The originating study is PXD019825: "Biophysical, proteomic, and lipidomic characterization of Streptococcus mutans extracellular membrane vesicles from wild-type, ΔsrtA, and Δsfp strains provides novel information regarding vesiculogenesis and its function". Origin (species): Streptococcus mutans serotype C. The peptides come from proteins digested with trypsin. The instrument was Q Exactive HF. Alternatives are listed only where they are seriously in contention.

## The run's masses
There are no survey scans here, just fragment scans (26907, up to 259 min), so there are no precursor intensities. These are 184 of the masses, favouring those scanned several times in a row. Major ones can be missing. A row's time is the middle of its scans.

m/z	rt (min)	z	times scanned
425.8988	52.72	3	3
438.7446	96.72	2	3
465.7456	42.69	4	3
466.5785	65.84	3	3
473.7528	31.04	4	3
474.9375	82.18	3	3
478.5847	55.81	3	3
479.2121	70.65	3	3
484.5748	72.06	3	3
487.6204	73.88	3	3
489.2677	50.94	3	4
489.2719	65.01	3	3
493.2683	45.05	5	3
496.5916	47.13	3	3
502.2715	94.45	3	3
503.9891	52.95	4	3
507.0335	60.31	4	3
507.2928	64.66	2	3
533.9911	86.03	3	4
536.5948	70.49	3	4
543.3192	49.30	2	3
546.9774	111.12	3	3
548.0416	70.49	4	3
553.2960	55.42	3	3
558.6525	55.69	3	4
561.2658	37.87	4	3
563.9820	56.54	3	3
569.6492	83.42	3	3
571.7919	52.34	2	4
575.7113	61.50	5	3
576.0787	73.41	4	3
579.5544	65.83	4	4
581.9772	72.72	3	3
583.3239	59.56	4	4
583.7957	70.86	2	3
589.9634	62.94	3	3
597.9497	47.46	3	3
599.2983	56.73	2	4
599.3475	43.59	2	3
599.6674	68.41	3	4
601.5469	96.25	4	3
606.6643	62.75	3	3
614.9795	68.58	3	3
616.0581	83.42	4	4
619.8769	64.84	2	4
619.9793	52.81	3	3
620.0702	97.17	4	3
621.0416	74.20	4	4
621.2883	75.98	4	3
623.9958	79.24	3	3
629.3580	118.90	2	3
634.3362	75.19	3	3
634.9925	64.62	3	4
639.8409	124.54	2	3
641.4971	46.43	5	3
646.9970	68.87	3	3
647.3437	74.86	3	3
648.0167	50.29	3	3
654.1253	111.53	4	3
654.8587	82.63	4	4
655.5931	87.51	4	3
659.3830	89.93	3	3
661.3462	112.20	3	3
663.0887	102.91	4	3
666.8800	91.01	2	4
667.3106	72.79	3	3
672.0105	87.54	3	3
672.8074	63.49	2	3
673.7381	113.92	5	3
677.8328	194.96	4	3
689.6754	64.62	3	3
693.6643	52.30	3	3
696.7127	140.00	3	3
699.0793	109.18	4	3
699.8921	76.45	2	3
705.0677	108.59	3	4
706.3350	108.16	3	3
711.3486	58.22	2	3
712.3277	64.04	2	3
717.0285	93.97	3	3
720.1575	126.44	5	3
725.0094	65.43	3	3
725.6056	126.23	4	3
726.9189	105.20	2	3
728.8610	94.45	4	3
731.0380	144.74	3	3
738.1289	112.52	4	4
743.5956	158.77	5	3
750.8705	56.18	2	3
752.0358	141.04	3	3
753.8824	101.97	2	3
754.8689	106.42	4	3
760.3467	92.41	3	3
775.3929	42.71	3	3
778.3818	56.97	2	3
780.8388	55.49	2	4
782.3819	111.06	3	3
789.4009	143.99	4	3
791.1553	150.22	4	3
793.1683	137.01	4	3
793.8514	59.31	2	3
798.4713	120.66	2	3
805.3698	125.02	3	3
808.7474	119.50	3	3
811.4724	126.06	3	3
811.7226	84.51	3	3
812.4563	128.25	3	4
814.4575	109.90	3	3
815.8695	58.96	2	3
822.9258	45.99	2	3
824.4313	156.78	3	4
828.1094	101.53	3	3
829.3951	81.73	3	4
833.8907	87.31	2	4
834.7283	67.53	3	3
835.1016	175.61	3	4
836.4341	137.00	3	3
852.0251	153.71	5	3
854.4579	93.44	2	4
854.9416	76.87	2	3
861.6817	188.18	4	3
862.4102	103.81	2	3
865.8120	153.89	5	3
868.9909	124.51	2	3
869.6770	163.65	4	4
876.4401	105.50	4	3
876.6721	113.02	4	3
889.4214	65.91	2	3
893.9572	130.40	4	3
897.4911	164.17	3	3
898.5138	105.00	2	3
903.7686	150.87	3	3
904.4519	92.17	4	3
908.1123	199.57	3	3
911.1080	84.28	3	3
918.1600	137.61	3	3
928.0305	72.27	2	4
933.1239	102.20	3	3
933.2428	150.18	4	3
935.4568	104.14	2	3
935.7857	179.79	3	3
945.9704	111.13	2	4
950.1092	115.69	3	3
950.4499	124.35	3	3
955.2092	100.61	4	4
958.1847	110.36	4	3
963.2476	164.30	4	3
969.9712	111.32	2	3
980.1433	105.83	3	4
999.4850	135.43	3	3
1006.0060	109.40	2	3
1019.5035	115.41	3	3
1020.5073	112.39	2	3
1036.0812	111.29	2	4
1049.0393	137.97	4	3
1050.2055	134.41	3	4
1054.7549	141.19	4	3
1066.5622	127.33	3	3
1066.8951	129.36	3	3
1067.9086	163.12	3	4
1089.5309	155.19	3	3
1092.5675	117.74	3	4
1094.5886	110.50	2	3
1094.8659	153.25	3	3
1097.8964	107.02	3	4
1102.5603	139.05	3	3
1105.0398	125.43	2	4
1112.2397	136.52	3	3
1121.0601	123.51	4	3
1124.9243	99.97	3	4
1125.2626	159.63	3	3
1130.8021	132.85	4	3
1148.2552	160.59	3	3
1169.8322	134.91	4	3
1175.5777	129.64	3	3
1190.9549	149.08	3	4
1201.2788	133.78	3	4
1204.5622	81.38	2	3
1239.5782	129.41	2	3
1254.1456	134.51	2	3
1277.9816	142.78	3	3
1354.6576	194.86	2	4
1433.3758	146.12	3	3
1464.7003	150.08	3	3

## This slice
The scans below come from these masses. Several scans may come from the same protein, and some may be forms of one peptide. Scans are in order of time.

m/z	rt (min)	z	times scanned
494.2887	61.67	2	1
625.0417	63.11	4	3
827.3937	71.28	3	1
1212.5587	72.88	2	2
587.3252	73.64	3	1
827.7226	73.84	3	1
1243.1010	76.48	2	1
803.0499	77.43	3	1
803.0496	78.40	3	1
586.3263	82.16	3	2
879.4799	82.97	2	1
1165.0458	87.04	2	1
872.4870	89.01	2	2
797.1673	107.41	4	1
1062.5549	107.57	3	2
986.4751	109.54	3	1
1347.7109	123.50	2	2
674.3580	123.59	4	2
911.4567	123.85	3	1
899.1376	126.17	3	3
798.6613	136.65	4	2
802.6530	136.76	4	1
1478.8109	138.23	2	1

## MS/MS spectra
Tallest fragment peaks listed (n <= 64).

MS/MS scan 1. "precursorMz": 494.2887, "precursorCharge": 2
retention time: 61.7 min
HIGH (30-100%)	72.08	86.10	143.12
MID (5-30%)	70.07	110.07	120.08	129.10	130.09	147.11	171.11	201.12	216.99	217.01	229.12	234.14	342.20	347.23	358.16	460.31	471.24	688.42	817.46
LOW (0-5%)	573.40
Sequence: AVEDLLLSK
Certainty: 0.99
Fragment matches: y1 at 147.11; y2 at 234.14; y3 at 347.23; y4 at 460.31; y5 at 573.40; y6 at 688.42; y7 at 817.46; b2 at 171.11; y1-H2O at 129.10; y1-NH3 at 130.09; a2 at 143.12; internal LS at 201.12; internal VE at 229.12; internal DLL at 342.20; internal EDL at 358.16; internal EDLL at 471.24; imm(V) at 72.08; imm(L/I) at 86.10

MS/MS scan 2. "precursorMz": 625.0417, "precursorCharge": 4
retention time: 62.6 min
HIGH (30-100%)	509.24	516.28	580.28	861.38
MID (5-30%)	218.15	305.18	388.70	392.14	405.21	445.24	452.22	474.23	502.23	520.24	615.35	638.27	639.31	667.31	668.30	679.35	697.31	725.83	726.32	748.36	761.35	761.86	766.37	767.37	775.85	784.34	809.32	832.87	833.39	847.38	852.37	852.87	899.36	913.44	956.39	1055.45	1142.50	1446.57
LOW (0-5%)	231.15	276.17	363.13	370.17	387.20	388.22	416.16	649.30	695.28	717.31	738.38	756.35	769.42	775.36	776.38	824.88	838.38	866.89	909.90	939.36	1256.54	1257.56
Sequence: KFEDFVFNDNHGVN[Deamidated]GPVAGM[Oxidation]SAK
Certainty: 0.60
Competing matches: KFEDFVFNDN[Deamidated]HGVNGPVAGM[Oxidation]SAK (0.15)
The site of the modification is ambiguous.
Fragment matches (first sequence): y2 at 218.15; y3 at 305.18; y4 at 452.22; y5 at 509.24; y6 at 580.28; y7 at 679.35; y8 at 776.38; y8^2 at 388.70; b2 at 276.17; b3 at 405.21; b4 at 520.24; b5 at 667.31; b6 at 766.37; b7 at 913.44; b9 at 1142.50; b10 at 1256.54; b11^2 at 697.31; b12^2 at 725.83; b13^2 at 775.36; b14^2 at 832.87; b15^2 at 861.38; b16^2 at 909.90; b22^3 at 784.34; y4-CH4SO at 388.22; y5-CH4SO at 445.24; y6-CH4SO at 516.28; y7-CH4SO at 615.35; y9-CH4SO at 769.42; b3-H2O at 387.20; b4-H2O at 502.23; b5-H2O at 649.30; b6-H2O at 748.36; b12-NH3^2 at 717.31; b15-H2O^2 at 852.37; b15-NH3^2 at 852.87; a6 at 738.38; internal AGM[Oxidation]S at 363.13; internal FED at 392.14

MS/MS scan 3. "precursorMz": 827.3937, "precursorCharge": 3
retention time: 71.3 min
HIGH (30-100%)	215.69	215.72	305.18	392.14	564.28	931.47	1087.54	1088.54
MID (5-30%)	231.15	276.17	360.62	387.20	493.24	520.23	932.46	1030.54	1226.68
Sequence: KFEDFVFNDNHGVNGPVAGMSAK
Certainty: 0.90
Fragment matches: y3 at 305.18; y5 at 493.24; y6 at 564.28; y10 at 931.47; y11 at 1030.54; y12 at 1087.54; b2 at 276.17; b4 at 520.23; b3-H2O at 387.20; internal FED at 392.14

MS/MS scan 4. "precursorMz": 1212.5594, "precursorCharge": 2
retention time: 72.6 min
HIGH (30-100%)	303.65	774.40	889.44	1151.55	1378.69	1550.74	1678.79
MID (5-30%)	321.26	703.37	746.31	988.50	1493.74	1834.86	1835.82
Sequence: SGNPSM[Oxidation]GVGAGN[Deamidated]GAVYVDATANLER
Certainty: 0.90
Fragment matches: y6 at 703.37; y7 at 774.40; y8 at 889.44; y9 at 988.50; y10 at 1151.55; y13 at 1378.69; y15 at 1550.74; y17 at 1678.79; y19 at 1834.86; b8 at 746.31

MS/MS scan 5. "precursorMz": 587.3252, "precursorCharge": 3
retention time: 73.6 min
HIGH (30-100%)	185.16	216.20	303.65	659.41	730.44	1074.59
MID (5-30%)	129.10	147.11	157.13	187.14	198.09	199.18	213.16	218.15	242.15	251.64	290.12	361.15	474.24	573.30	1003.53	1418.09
Sequence: IVAAM[Oxidation]ALAGSEASLQLAK
Certainty: 0.90
Fragment matches: y1 at 147.11; y2 at 218.15; y6 at 659.41; y7 at 730.44; y10 at 1003.53; y11 at 1074.59; b2 at 213.16; b6 at 573.30; y1-H2O at 129.10; a2 at 185.16; internal LQ at 242.15; internal AAM[Oxidation] at 290.12; internal AAM[Oxidation]A at 361.15

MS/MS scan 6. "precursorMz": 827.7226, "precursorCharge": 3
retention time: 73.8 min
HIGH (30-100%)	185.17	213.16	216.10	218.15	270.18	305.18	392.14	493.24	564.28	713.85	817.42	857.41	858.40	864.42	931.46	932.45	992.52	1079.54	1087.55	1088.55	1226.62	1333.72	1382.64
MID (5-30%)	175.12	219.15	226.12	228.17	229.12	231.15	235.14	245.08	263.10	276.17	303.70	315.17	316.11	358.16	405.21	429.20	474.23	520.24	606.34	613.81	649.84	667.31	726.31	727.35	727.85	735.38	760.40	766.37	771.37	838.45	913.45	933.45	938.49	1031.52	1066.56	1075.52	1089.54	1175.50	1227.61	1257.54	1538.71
Relative to scan 3, the neutral mass is about 0.99 Da heavier. Recurring here: that scan's b2, b4, y3, y5, y6, y10 and y12.
Sequence: KFEDFVFN[Deamidated]DNHGVNGPVAGMSAK
Certainty: 0.60
Competing matches: KFEDFVFNDN[Deamidated]HGVNGPVAGMSAK (0.35)
The site of the modification is ambiguous.
Fragment matches (first sequence): y2 at 218.15; y3 at 305.18; y5 at 493.24; y6 at 564.28; y8 at 760.40; y9 at 817.42; y10 at 931.46; y12 at 1087.55; y15^2 at 727.35; y17^2 at 858.40; b2 at 276.17; b3 at 405.21; b4 at 520.24; b5 at 667.31; b6 at 766.37; b7 at 913.45; b10 at 1257.54; b12^2 at 726.31; internal FED at 392.14; y15^2 iso1 at 727.85; y12 iso1 at 1088.55

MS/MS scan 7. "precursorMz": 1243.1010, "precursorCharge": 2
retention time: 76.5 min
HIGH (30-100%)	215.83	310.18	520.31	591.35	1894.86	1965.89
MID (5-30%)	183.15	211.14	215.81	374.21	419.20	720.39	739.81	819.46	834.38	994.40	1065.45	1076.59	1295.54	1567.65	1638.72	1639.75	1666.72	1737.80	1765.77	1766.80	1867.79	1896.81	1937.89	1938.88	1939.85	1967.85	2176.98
Sequence: RFDNGMIC[Carbamidomethyl]ATENSAVVEAPIYK
Certainty: 0.99
Fragment matches: y2 at 310.18; y4 at 520.31; y5 at 591.35; y6 at 720.39; y7 at 819.46; y10 at 1076.59; b3 at 419.20; b7 at 834.38; b8 at 994.40; b9 at 1065.45; b11 at 1295.54; b14 at 1567.65; b15 at 1666.72; b16 at 1765.77; b17 at 1894.86; b18 at 1965.89; b13-H2O^2 at 739.81; a15 at 1638.72; a16 at 1737.80; internal PI-CO at 183.15; internal PI at 211.14; internal PIY at 374.21

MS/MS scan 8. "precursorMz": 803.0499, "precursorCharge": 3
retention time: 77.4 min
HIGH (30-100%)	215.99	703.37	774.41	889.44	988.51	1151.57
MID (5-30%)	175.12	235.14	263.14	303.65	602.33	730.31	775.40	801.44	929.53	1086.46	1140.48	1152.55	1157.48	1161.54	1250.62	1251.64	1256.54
Against scan 4, the neutral mass is about 16.98 Da lighter. Recurring here: that scan's y6, y7, y8, y9 and y10.
Sequence: SGNPSMGVGAGNGAVYVDATANLER
Certainty: 0.90
Fragment matches: y1 at 175.12; y5 at 602.33; y6 at 703.37; y7 at 774.41; y8 at 889.44; y9 at 988.51; y10 at 1151.57; y11 at 1250.62; b8 at 730.31; b13 at 1086.46; b14 at 1157.48; b15 at 1256.54; b14-NH3 at 1140.48; internal VY-CO at 235.14; internal VY at 263.14

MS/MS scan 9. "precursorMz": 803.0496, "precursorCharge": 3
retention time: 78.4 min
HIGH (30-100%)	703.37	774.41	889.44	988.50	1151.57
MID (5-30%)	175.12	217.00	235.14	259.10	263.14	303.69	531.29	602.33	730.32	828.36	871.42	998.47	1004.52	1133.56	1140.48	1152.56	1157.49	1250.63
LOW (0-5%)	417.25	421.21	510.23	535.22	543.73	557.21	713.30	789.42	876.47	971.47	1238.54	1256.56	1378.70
The same precursor as scan 8. The peaks in common include that scan's y1, y5, y6, y7, y8, y9, y10 and y11.
Sequence: SGNPSMGVGAGNGAVYVDATANLER
Certainty: 0.99
Fragment matches: y1 at 175.12; y3 at 417.25; y4 at 531.29; y5 at 602.33; y6 at 703.37; y7 at 774.41; y8 at 889.44; y9 at 988.50; y10 at 1151.57; y11 at 1250.63; y13 at 1378.70; b3 at 259.10; b8 at 730.32; b14 at 1157.49; b15 at 1256.56; y8-H2O at 871.42; y9-NH3 at 971.47; y10-H2O at 1133.56; b6-NH3 at 557.21; b8-NH3 at 713.30; b14-NH3 at 1140.48; b15-H2O at 1238.54; internal VY-CO at 235.14; internal VY at 263.14

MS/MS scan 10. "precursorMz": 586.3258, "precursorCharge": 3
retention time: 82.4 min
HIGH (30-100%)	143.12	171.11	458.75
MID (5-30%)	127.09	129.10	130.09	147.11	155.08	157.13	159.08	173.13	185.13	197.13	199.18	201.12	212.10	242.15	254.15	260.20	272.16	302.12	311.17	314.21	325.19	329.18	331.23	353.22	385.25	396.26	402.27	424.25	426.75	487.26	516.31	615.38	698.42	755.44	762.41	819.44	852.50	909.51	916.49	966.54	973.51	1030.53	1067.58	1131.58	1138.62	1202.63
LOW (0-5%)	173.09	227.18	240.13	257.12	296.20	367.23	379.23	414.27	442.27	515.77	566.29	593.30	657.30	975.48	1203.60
Sequence: GIASILATGGPGM[Oxidation]VNAALK
Certainty: 0.99
Fragment matches: y1 at 147.11; y2 at 260.20; y3 at 331.23; y4 at 402.27; y5 at 516.31; y6 at 615.38; y7 at 762.41; y8 at 819.44; y9 at 916.49; y9^2 at 458.75; y10 at 973.51; y10^2 at 487.26; y11 at 1030.53; y11^2 at 515.77; y12 at 1131.58; y12^2 at 566.29; y13 at 1202.63; b2 at 171.11; b3 at 242.15; b4 at 329.18; b5 at 442.27; y1-H2O at 129.10; y1-NH3 at 130.09; y3-NH3 at 314.21; y4-NH3 at 385.25; y7-CH4SO at 698.42; y8-CH4SO at 755.44; y9-CH4SO at 852.50; y9-CH4SO^2 at 426.75; y10-CH4SO at 909.51; y11-CH4SO at 966.54; y12-CH4SO at 1067.58; y13-CH4SO at 1138.62; y13-NH3^2 at 593.30; b4-H2O at 311.17; b5-H2O at 424.25; a2 at 143.12; a5 at 414.27; internal GP-CO at 127.09; internal GP at 155.08; internal IA-CO at 157.13; internal AS at 159.08; internal AT at 173.09; internal SI-CO at 173.13; internal IA at 185.13; internal IL-CO at 199.18; internal SI at 201.12; internal GGP at 212.10; internal IL at 227.18; internal IAS-H2O at 254.15; internal NAA at 257.12; internal IAS at 272.16; internal PGM[Oxidation] at 302.12

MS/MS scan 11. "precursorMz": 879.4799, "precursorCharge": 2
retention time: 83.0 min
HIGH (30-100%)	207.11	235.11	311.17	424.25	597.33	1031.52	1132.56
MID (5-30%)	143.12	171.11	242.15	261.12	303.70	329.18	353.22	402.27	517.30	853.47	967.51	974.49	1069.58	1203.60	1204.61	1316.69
Against scan 10, this peptide measures about 0.99 Da heavier. Shared peaks include scan 10's b2, b3, b4 and y4. Shifted by that mass: scan 10's y5 to 517.30, y10 to 974.49, y11 to 1031.52, y12 to 1132.56, y13 to 1203.60.
Sequence: GIASILATGGPGM[Oxidation]VN[Deamidated]AALK
Certainty: 0.95
Fragment matches: y4 at 402.27; y5 at 517.30; y10 at 974.49; y11 at 1031.52; y12 at 1132.56; y13 at 1203.60; y14 at 1316.69; b2 at 171.11; b3 at 242.15; b4 at 329.18; b4-H2O at 311.17; b5-H2O at 424.25; a2 at 143.12; y13 iso1 at 1204.61

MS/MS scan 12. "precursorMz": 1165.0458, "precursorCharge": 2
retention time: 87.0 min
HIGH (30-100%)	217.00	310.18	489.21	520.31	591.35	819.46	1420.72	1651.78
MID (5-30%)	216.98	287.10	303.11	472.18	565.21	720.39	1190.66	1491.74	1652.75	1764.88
Compared with scan 7, the neutral mass is about 156.11 Da lighter. The peaks in common include that scan's y2, y4, y5, y6 and y7.
Sequence: FDNGMIC[Carbamidomethyl]ATENSAVVEAPIYK
Certainty: 0.99
Fragment matches: y2 at 310.18; y4 at 520.31; y5 at 591.35; y6 at 720.39; y7 at 819.46; y11 at 1190.66; y13 at 1420.72; y14 at 1491.74; y15 at 1651.78; y16 at 1764.88; b5 at 565.21; internal DNG at 287.10; internal NGM at 303.11

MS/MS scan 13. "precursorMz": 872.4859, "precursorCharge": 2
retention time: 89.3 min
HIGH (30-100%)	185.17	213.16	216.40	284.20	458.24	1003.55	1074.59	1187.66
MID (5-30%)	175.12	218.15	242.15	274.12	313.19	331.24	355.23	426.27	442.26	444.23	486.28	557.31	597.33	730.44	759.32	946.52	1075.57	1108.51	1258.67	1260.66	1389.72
Relative to scan 5, this peptide measures about 16.00 Da lighter. Recurring here: that scan's b2, y2, y7, y10 and y11. Shifted by that mass: scan 5's b6 to 557.31.
Sequence: IVAAMALAGSEASLQLAK
Certainty: 0.99
Fragment matches: y2 at 218.15; y3 at 331.24; y7 at 730.44; y9 at 946.52; y10 at 1003.55; y11 at 1074.59; y12 at 1187.66; y14 at 1389.72; b2 at 213.16; b3 at 284.20; b4 at 355.23; b5 at 486.28; b6 at 557.31; y4-NH3 at 442.26; a2 at 185.17; internal LQ at 242.15; internal AAM at 274.12; internal QLA at 313.19; internal LQLA at 426.27

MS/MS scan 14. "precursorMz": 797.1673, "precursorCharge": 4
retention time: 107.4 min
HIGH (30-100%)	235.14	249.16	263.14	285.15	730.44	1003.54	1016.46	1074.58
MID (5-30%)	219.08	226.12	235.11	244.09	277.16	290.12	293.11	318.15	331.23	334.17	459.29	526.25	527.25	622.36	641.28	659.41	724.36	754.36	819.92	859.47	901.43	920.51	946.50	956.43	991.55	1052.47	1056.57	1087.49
Compared with scan 5, this peptide measures about 1425.69 Da heavier. Shared peaks include that scan's y6, y7, y10 and y11.
Sequence: VYATYTQEQVDKIVAAM[Oxidation]ALAGSEASLQLAK
Certainty: 0.90
Fragment matches: y3 at 331.23; y4 at 459.29; y6 at 659.41; y7 at 730.44; y8 at 859.47; y9 at 946.50; y10 at 1003.54; y11 at 1074.58; b2 at 263.14; b3 at 334.17; b8 at 956.43; b14^2 at 819.92; y11-H2O at 1056.57; a2 at 235.14; internal AM[Oxidation] at 219.08; internal YA at 235.11; internal AAM[Oxidation] at 290.12

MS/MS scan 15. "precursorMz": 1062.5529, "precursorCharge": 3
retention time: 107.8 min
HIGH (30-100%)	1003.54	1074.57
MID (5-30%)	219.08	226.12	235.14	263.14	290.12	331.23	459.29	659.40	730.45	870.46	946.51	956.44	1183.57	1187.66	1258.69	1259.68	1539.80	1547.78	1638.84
The same neutral mass as scan 14, at another charge and at about the same time. The peaks in common include scan 14's b8, y3, y4, y6, y7, y9, y10 and y11.
Sequence: VYATYTQEQVDKIVAAM[Oxidation]ALAGSEASLQLAK
Certainty: 0.90
Fragment matches: y3 at 331.23; y4 at 459.29; y6 at 659.40; y7 at 730.45; y9 at 946.51; y10 at 1003.54; y11 at 1074.57; y12 at 1187.66; y13 at 1258.69; y16 at 1547.78; b2 at 263.14; b8 at 956.44; b10 at 1183.57; b14 at 1638.84; a2 at 235.14; internal AM[Oxidation] at 219.08; internal AAM[Oxidation] at 290.12

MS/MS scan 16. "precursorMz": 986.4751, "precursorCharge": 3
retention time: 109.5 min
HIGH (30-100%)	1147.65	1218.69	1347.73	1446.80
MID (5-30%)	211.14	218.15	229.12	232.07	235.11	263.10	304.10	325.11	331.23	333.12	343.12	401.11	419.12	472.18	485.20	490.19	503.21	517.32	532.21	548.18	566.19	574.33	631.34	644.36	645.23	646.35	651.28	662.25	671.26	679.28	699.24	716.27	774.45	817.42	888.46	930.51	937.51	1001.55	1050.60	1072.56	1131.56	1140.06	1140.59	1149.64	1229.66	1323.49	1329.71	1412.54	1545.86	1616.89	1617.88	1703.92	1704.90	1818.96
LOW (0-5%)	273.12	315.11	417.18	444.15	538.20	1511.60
Sequence: FDN[Deamidated]GMIC[Carbamidomethyl]ATENSAVVEAPIYKEWLAK
Certainty: 0.95
Fragment matches: y2 at 218.15; y3 at 331.23; y4 at 517.32; y5 at 646.35; y6 at 774.45; y7 at 937.51; y8 at 1050.60; y9 at 1147.65; y9^2 at 574.33; y10 at 1218.69; y11 at 1347.73; y12 at 1446.80; y13 at 1545.86; y14 at 1616.89; y15 at 1703.92; y20^2 at 1140.06; b2 at 263.10; b5 at 566.19; b6 at 679.28; b13 at 1412.54; b14 at 1511.60; y11-H2O at 1329.71; y20-NH3^2 at 1131.56; b5-H2O at 548.18; b6-NH3 at 662.25; b12-H2O at 1323.49; a2 at 235.11; a5 at 538.20; a6 at 651.28; internal PI at 211.14; internal VE at 229.12; internal C[Carbamidomethyl]A at 232.07; internal NSA at 273.12; internal N[Deamidated]GM at 304.10; internal C[Carbamidomethyl]AT-H2O at 315.11; internal C[Carbamidomethyl]AT at 333.12; internal N[Deamidated]GMI at 417.18; internal DN[Deamidated]GM at 419.12; internal PIYKE at 631.34; internal PIYKEW at 817.42

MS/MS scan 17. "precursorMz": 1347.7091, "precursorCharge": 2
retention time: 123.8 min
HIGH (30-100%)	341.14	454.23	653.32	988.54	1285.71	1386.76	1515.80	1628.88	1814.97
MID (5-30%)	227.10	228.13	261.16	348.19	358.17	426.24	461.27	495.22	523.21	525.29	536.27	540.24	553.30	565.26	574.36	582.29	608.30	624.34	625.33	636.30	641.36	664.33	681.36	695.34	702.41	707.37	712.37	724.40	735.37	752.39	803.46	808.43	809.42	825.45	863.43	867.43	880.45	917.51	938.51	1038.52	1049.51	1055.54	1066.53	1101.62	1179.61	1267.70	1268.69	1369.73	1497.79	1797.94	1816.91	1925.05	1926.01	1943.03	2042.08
Sequence: AGAPENIVQWIETPSIANTGALISNK
Certainty: 0.99
Fragment matches: y2 at 261.16; y3 at 348.19; y4 at 461.27; y5 at 574.36; y7 at 702.41; y8 at 803.46; y9 at 917.51; y10 at 988.54; y11 at 1101.62; y13 at 1285.71; y14 at 1386.76; y15 at 1515.80; y16 at 1628.88; y17 at 1814.97; y18 at 1943.03; y19 at 2042.08; b6 at 540.24; b7 at 653.32; b8 at 752.39; b9 at 880.45; b10 at 1066.53; b11 at 1179.61; y13-H2O at 1267.70; y13-NH3 at 1268.69; y14-NH3 at 1369.73; y15-H2O at 1497.79; y17-NH3 at 1797.94; y18-NH3 at 1926.01; b6-NH3 at 523.21; b7-NH3 at 636.30; b8-NH3 at 735.37; b9-NH3 at 863.43; b10-NH3 at 1049.51; a7 at 625.33; a8 at 724.40; internal PE at 227.10; internal NI at 228.13; internal PEN at 341.14; internal PENI at 454.23; internal PENIV at 553.30; internal PENIVQ at 681.36

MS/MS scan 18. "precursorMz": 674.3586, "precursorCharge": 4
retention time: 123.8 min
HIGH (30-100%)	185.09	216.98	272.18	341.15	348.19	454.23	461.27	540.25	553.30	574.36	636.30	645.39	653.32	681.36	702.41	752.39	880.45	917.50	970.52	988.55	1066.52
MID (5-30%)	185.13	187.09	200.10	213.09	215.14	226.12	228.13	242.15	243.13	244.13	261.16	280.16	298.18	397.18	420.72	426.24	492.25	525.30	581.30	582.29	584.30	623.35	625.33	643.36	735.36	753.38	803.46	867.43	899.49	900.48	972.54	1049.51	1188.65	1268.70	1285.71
Same neutral mass as scan 17, at another charge and at about the same time. The peaks in common include that scan's y3, y4, y5, y7, y8, y9, y10 and y13.
Sequence: AGAPENIVQWIETPSIANTGALISNK
Certainty: 0.99
Fragment matches: y2 at 261.16; y3 at 348.19; y4 at 461.27; y5 at 574.36; y6 at 645.39; y7 at 702.41; y8 at 803.46; y9 at 917.50; y10 at 988.55; y12 at 1188.65; y13 at 1285.71; y13^2 at 643.36; b3 at 200.10; b6 at 540.25; b7 at 653.32; b8 at 752.39; b9 at 880.45; b10 at 1066.52; y2-NH3 at 244.13; y9-H2O at 899.49; y9-NH3 at 900.48; y10-H2O at 970.52; y13-NH3 at 1268.70; b7-NH3 at 636.30; b8-NH3 at 735.36; b10-NH3 at 1049.51; a7 at 625.33; internal PS at 185.09; internal IA at 185.13; internal IE-CO at 215.14; internal GAP at 226.12; internal NI at 228.13; internal GAL at 242.15; internal IE at 243.13; internal PSI-H2O at 280.16; internal PSI at 298.18; internal PEN at 341.15; internal PENI at 454.23; internal PENIV at 553.30; internal PSIANT at 584.30; internal PENIVQ at 681.36

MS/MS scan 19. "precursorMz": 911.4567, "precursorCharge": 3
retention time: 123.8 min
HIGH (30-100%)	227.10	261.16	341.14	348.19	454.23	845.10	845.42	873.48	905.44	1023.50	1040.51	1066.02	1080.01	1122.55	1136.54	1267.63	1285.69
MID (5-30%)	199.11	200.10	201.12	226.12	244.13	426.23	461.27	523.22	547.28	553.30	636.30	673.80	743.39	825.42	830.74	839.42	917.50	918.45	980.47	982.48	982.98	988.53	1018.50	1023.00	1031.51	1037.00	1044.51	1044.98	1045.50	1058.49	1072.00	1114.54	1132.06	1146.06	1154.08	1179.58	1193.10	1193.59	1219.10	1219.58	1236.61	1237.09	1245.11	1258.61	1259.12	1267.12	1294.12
Sequence: AGAPENIVQWIETPSIANTGALISNK + a calcium ion in place of two protons (+37.947 Da) (site open)
Certainty: 0.40
Fragment matches: y2 at 261.16; y3 at 348.19; y4 at 461.27; y9 at 917.50; y10 at 988.53; y13 at 1285.69; y19^2 at 1040.51; y21^2 at 1154.08; y23^2 at 1267.12; b3 at 200.10; y2-NH3 at 244.13; y16-NH3^2 at 825.42; y17-NH3^2 at 918.45; y18-NH3^2 at 982.48; y19-H2O^2 at 1031.51; y23-NH3^2 at 1258.61; y24-NH3^2 at 1294.12; b6-NH3 at 523.22; b7-NH3 at 636.30; precursor-H2O^3 at 905.44; internal GAP at 226.12; internal PEN at 341.14; internal PENI at 454.23; y18-NH3^2 iso1 at 982.98; y23-NH3^2 iso1 at 1259.12; y23^2 iso1 at 1267.63

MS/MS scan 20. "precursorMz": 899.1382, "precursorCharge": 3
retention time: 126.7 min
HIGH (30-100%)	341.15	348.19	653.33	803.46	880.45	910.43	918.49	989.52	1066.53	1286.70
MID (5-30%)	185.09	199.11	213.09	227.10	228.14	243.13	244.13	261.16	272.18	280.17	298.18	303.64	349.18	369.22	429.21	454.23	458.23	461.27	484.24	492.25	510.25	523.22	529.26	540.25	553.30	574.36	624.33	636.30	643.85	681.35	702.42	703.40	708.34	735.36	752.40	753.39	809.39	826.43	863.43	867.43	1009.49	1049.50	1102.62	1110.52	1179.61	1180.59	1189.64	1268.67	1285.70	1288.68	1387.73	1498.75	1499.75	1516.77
Relative to scan 18, this peptide measures about 0.99 Da heavier. The peaks in common include scan 18's b9, b10, y2, y3, y4, y5, y7 and y8. Moved by the same mass, divided by the ion's charge: scan 18's y9 to 918.49, y10 to 989.52, y12 to 1189.64, y13 to 1286.70, y13^2 to 643.85.
Sequence: AGAPENIVQWIETPSIAN[Deamidated]TGALISNK
Certainty: 0.99
Fragment matches: y2 at 261.16; y3 at 348.19; y4 at 461.27; y5 at 574.36; y7 at 702.42; y8 at 803.46; y9 at 918.49; y10 at 989.52; y11 at 1102.62; y12 at 1189.64; y13 at 1286.70; y13^2 at 643.85; y14 at 1387.73; y15 at 1516.77; b7 at 653.33; b8 at 752.40; b9 at 880.45; b10 at 1066.53; b11 at 1179.61; y2-NH3 at 244.13; y13-H2O at 1268.67; y15-NH3 at 1499.75; b6-NH3 at 523.22; b7-NH3 at 636.30; b8-NH3 at 735.36; b9-NH3 at 863.43; b10-NH3 at 1049.50; internal PS at 185.09; internal TP at 199.11; internal PE at 227.10; internal NI at 228.14; internal IE at 243.13; internal PSI-H2O at 280.17; internal PSI at 298.18; internal PEN at 341.15; internal PSIA at 369.22; internal WIE at 429.21; internal PENI at 454.23; internal PSIAN[Deamidated] at 484.24; internal PENIV at 553.30; internal PENIVQ at 681.35

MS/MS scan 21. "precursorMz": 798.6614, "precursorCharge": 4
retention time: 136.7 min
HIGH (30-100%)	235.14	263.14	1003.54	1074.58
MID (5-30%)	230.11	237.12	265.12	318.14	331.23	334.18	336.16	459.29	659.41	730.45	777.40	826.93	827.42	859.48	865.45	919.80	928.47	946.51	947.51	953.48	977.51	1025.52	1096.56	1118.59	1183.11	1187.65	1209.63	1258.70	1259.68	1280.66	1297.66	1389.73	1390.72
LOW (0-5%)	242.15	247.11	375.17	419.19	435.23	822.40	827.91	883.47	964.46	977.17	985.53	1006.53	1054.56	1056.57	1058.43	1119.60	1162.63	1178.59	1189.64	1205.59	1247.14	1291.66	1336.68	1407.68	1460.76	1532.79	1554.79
Sequence: unassigned

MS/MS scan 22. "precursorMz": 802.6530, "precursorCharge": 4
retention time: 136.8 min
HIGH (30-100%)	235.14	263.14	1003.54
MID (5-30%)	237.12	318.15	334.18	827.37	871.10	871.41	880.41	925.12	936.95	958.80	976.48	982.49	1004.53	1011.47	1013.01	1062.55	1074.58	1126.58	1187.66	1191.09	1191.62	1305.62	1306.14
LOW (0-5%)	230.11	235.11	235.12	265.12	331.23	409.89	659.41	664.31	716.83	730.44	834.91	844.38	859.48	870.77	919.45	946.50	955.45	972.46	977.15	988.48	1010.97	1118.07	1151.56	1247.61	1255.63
Relative to scan 14, this peptide measures about 21.94 Da heavier. Recurring here: scan 14's b2, b3, y3, y6, y7, y8, y10 and y11.
Sequence: VYATYTQEQVDKIVAAMALAGSEASLQLAK and a calcium ion in place of two protons (+37.947 Da), position not fixed by the fragments
Certainty: 0.90
Fragment matches: y3 at 331.23; y6 at 659.41; y7 at 730.44; y8 at 859.48; y10 at 1003.54; y11 at 1074.58; y12 at 1187.66; y20^2 at 1013.01; y21^2 at 1062.55; y22^2 at 1126.58; y23^2 at 1191.09; y25^3 at 870.77; y26^3 at 925.12; y27^3 at 958.80; y28^3 at 982.49; b2 at 263.14; b3 at 334.18; b18^2 at 1010.97; y22-NH3^2 at 1118.07; a2 at 235.14; internal TQ at 230.11; internal YA at 235.11; internal TY-CO at 237.12; internal TY at 265.12; y25^3 iso1 at 871.10; b18^2 iso1 at 1011.47

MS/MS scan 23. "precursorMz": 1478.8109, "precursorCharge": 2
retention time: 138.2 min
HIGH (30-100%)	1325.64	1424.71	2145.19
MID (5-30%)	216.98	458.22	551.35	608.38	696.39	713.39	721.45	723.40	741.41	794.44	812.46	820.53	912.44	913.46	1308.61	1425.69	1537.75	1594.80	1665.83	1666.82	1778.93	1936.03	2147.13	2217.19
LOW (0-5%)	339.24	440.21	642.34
Sequence: VAGSIEIAAPLGVLAGIVPTTNPTSTTMFK
Certainty: 0.90
Fragment matches: y8 at 912.44; y12 at 1325.64; y13 at 1424.71; y15 at 1594.80; y16 at 1665.83; y17 at 1778.93; y21 at 2145.19; b8 at 741.41; b9 at 812.46; y12-NH3 at 1308.61; b8-H2O at 723.40; b9-H2O at 794.44; internal PLGVLA at 551.35

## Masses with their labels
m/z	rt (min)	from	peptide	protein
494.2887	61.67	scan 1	AVEDLLLSK	adhE
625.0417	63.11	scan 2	KFEDFVFNDNHGVN[Deamidated]GPVAGM[Oxidation]SAK (uncertain)	adhE, if the peptide is right
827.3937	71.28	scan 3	KFEDFVFNDNHGVNGPVAGMSAK	adhE
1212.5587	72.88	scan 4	SGNPSM[Oxidation]GVGAGN[Deamidated]GAVYVDATANLER	adhE
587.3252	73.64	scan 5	IVAAM[Oxidation]ALAGSEASLQLAK	adhE
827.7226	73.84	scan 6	KFEDFVFN[Deamidated]DNHGVNGPVAGMSAK (site uncertain)	adhE
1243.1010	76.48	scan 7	RFDNGMIC[Carbamidomethyl]ATENSAVVEAPIYK	adhE
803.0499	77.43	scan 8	SGNPSMGVGAGNGAVYVDATANLER	adhE
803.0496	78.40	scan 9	SGNPSMGVGAGNGAVYVDATANLER	adhE
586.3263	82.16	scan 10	GIASILATGGPGM[Oxidation]VNAALK	adhE
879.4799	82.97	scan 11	GIASILATGGPGM[Oxidation]VN[Deamidated]AALK	adhE
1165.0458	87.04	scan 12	FDNGMIC[Carbamidomethyl]ATENSAVVEAPIYK	adhE
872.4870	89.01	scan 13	IVAAMALAGSEASLQLAK	adhE
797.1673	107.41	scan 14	VYATYTQEQVDKIVAAM[Oxidation]ALAGSEASLQLAK	adhE
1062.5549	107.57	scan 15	VYATYTQEQVDKIVAAM[Oxidation]ALAGSEASLQLAK	adhE
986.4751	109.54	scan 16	FDN[Deamidated]GMIC[Carbamidomethyl]ATENSAVVEAPIYKEWLAK	adhE
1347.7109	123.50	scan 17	AGAPENIVQWIETPSIANTGALISNK	a variant or close relative of adhE
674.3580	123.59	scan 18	AGAPENIVQWIETPSIANTGALISNK	a variant or close relative of adhE
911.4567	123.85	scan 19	AGAPENIVQWIETPSIANTGALISNK, carrying a calcium ion in place of two protons (+37.947 Da) at an undetermined site (only a guess)	a variant or close relative of adhE, if the peptide is right
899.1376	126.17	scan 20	AGAPENIVQWIETPSIAN[Deamidated]TGALISNK	a variant or close relative of adhE
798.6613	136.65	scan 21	unknown	-
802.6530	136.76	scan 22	VYATYTQEQVDKIVAAMALAGSEASLQLAK plus a calcium ion in place of two protons (+37.947 Da), site not determined	adhE
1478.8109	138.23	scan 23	VAGSIEIAAPLGVLAGIVPTTNPTSTTMFK	adhE

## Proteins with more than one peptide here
- Scans 1, 3, 4, 5, 6, 7, 8, 9, 10, 11, 12, 13, 14, 15, 16, 17, 18, 20, 22 and 23: 11 peptides of Aldehyde-alcohol dehydrogenase (adhE, A0AAX1K2M4) or of its close relatives. Scans 2 and 19 may belong here too.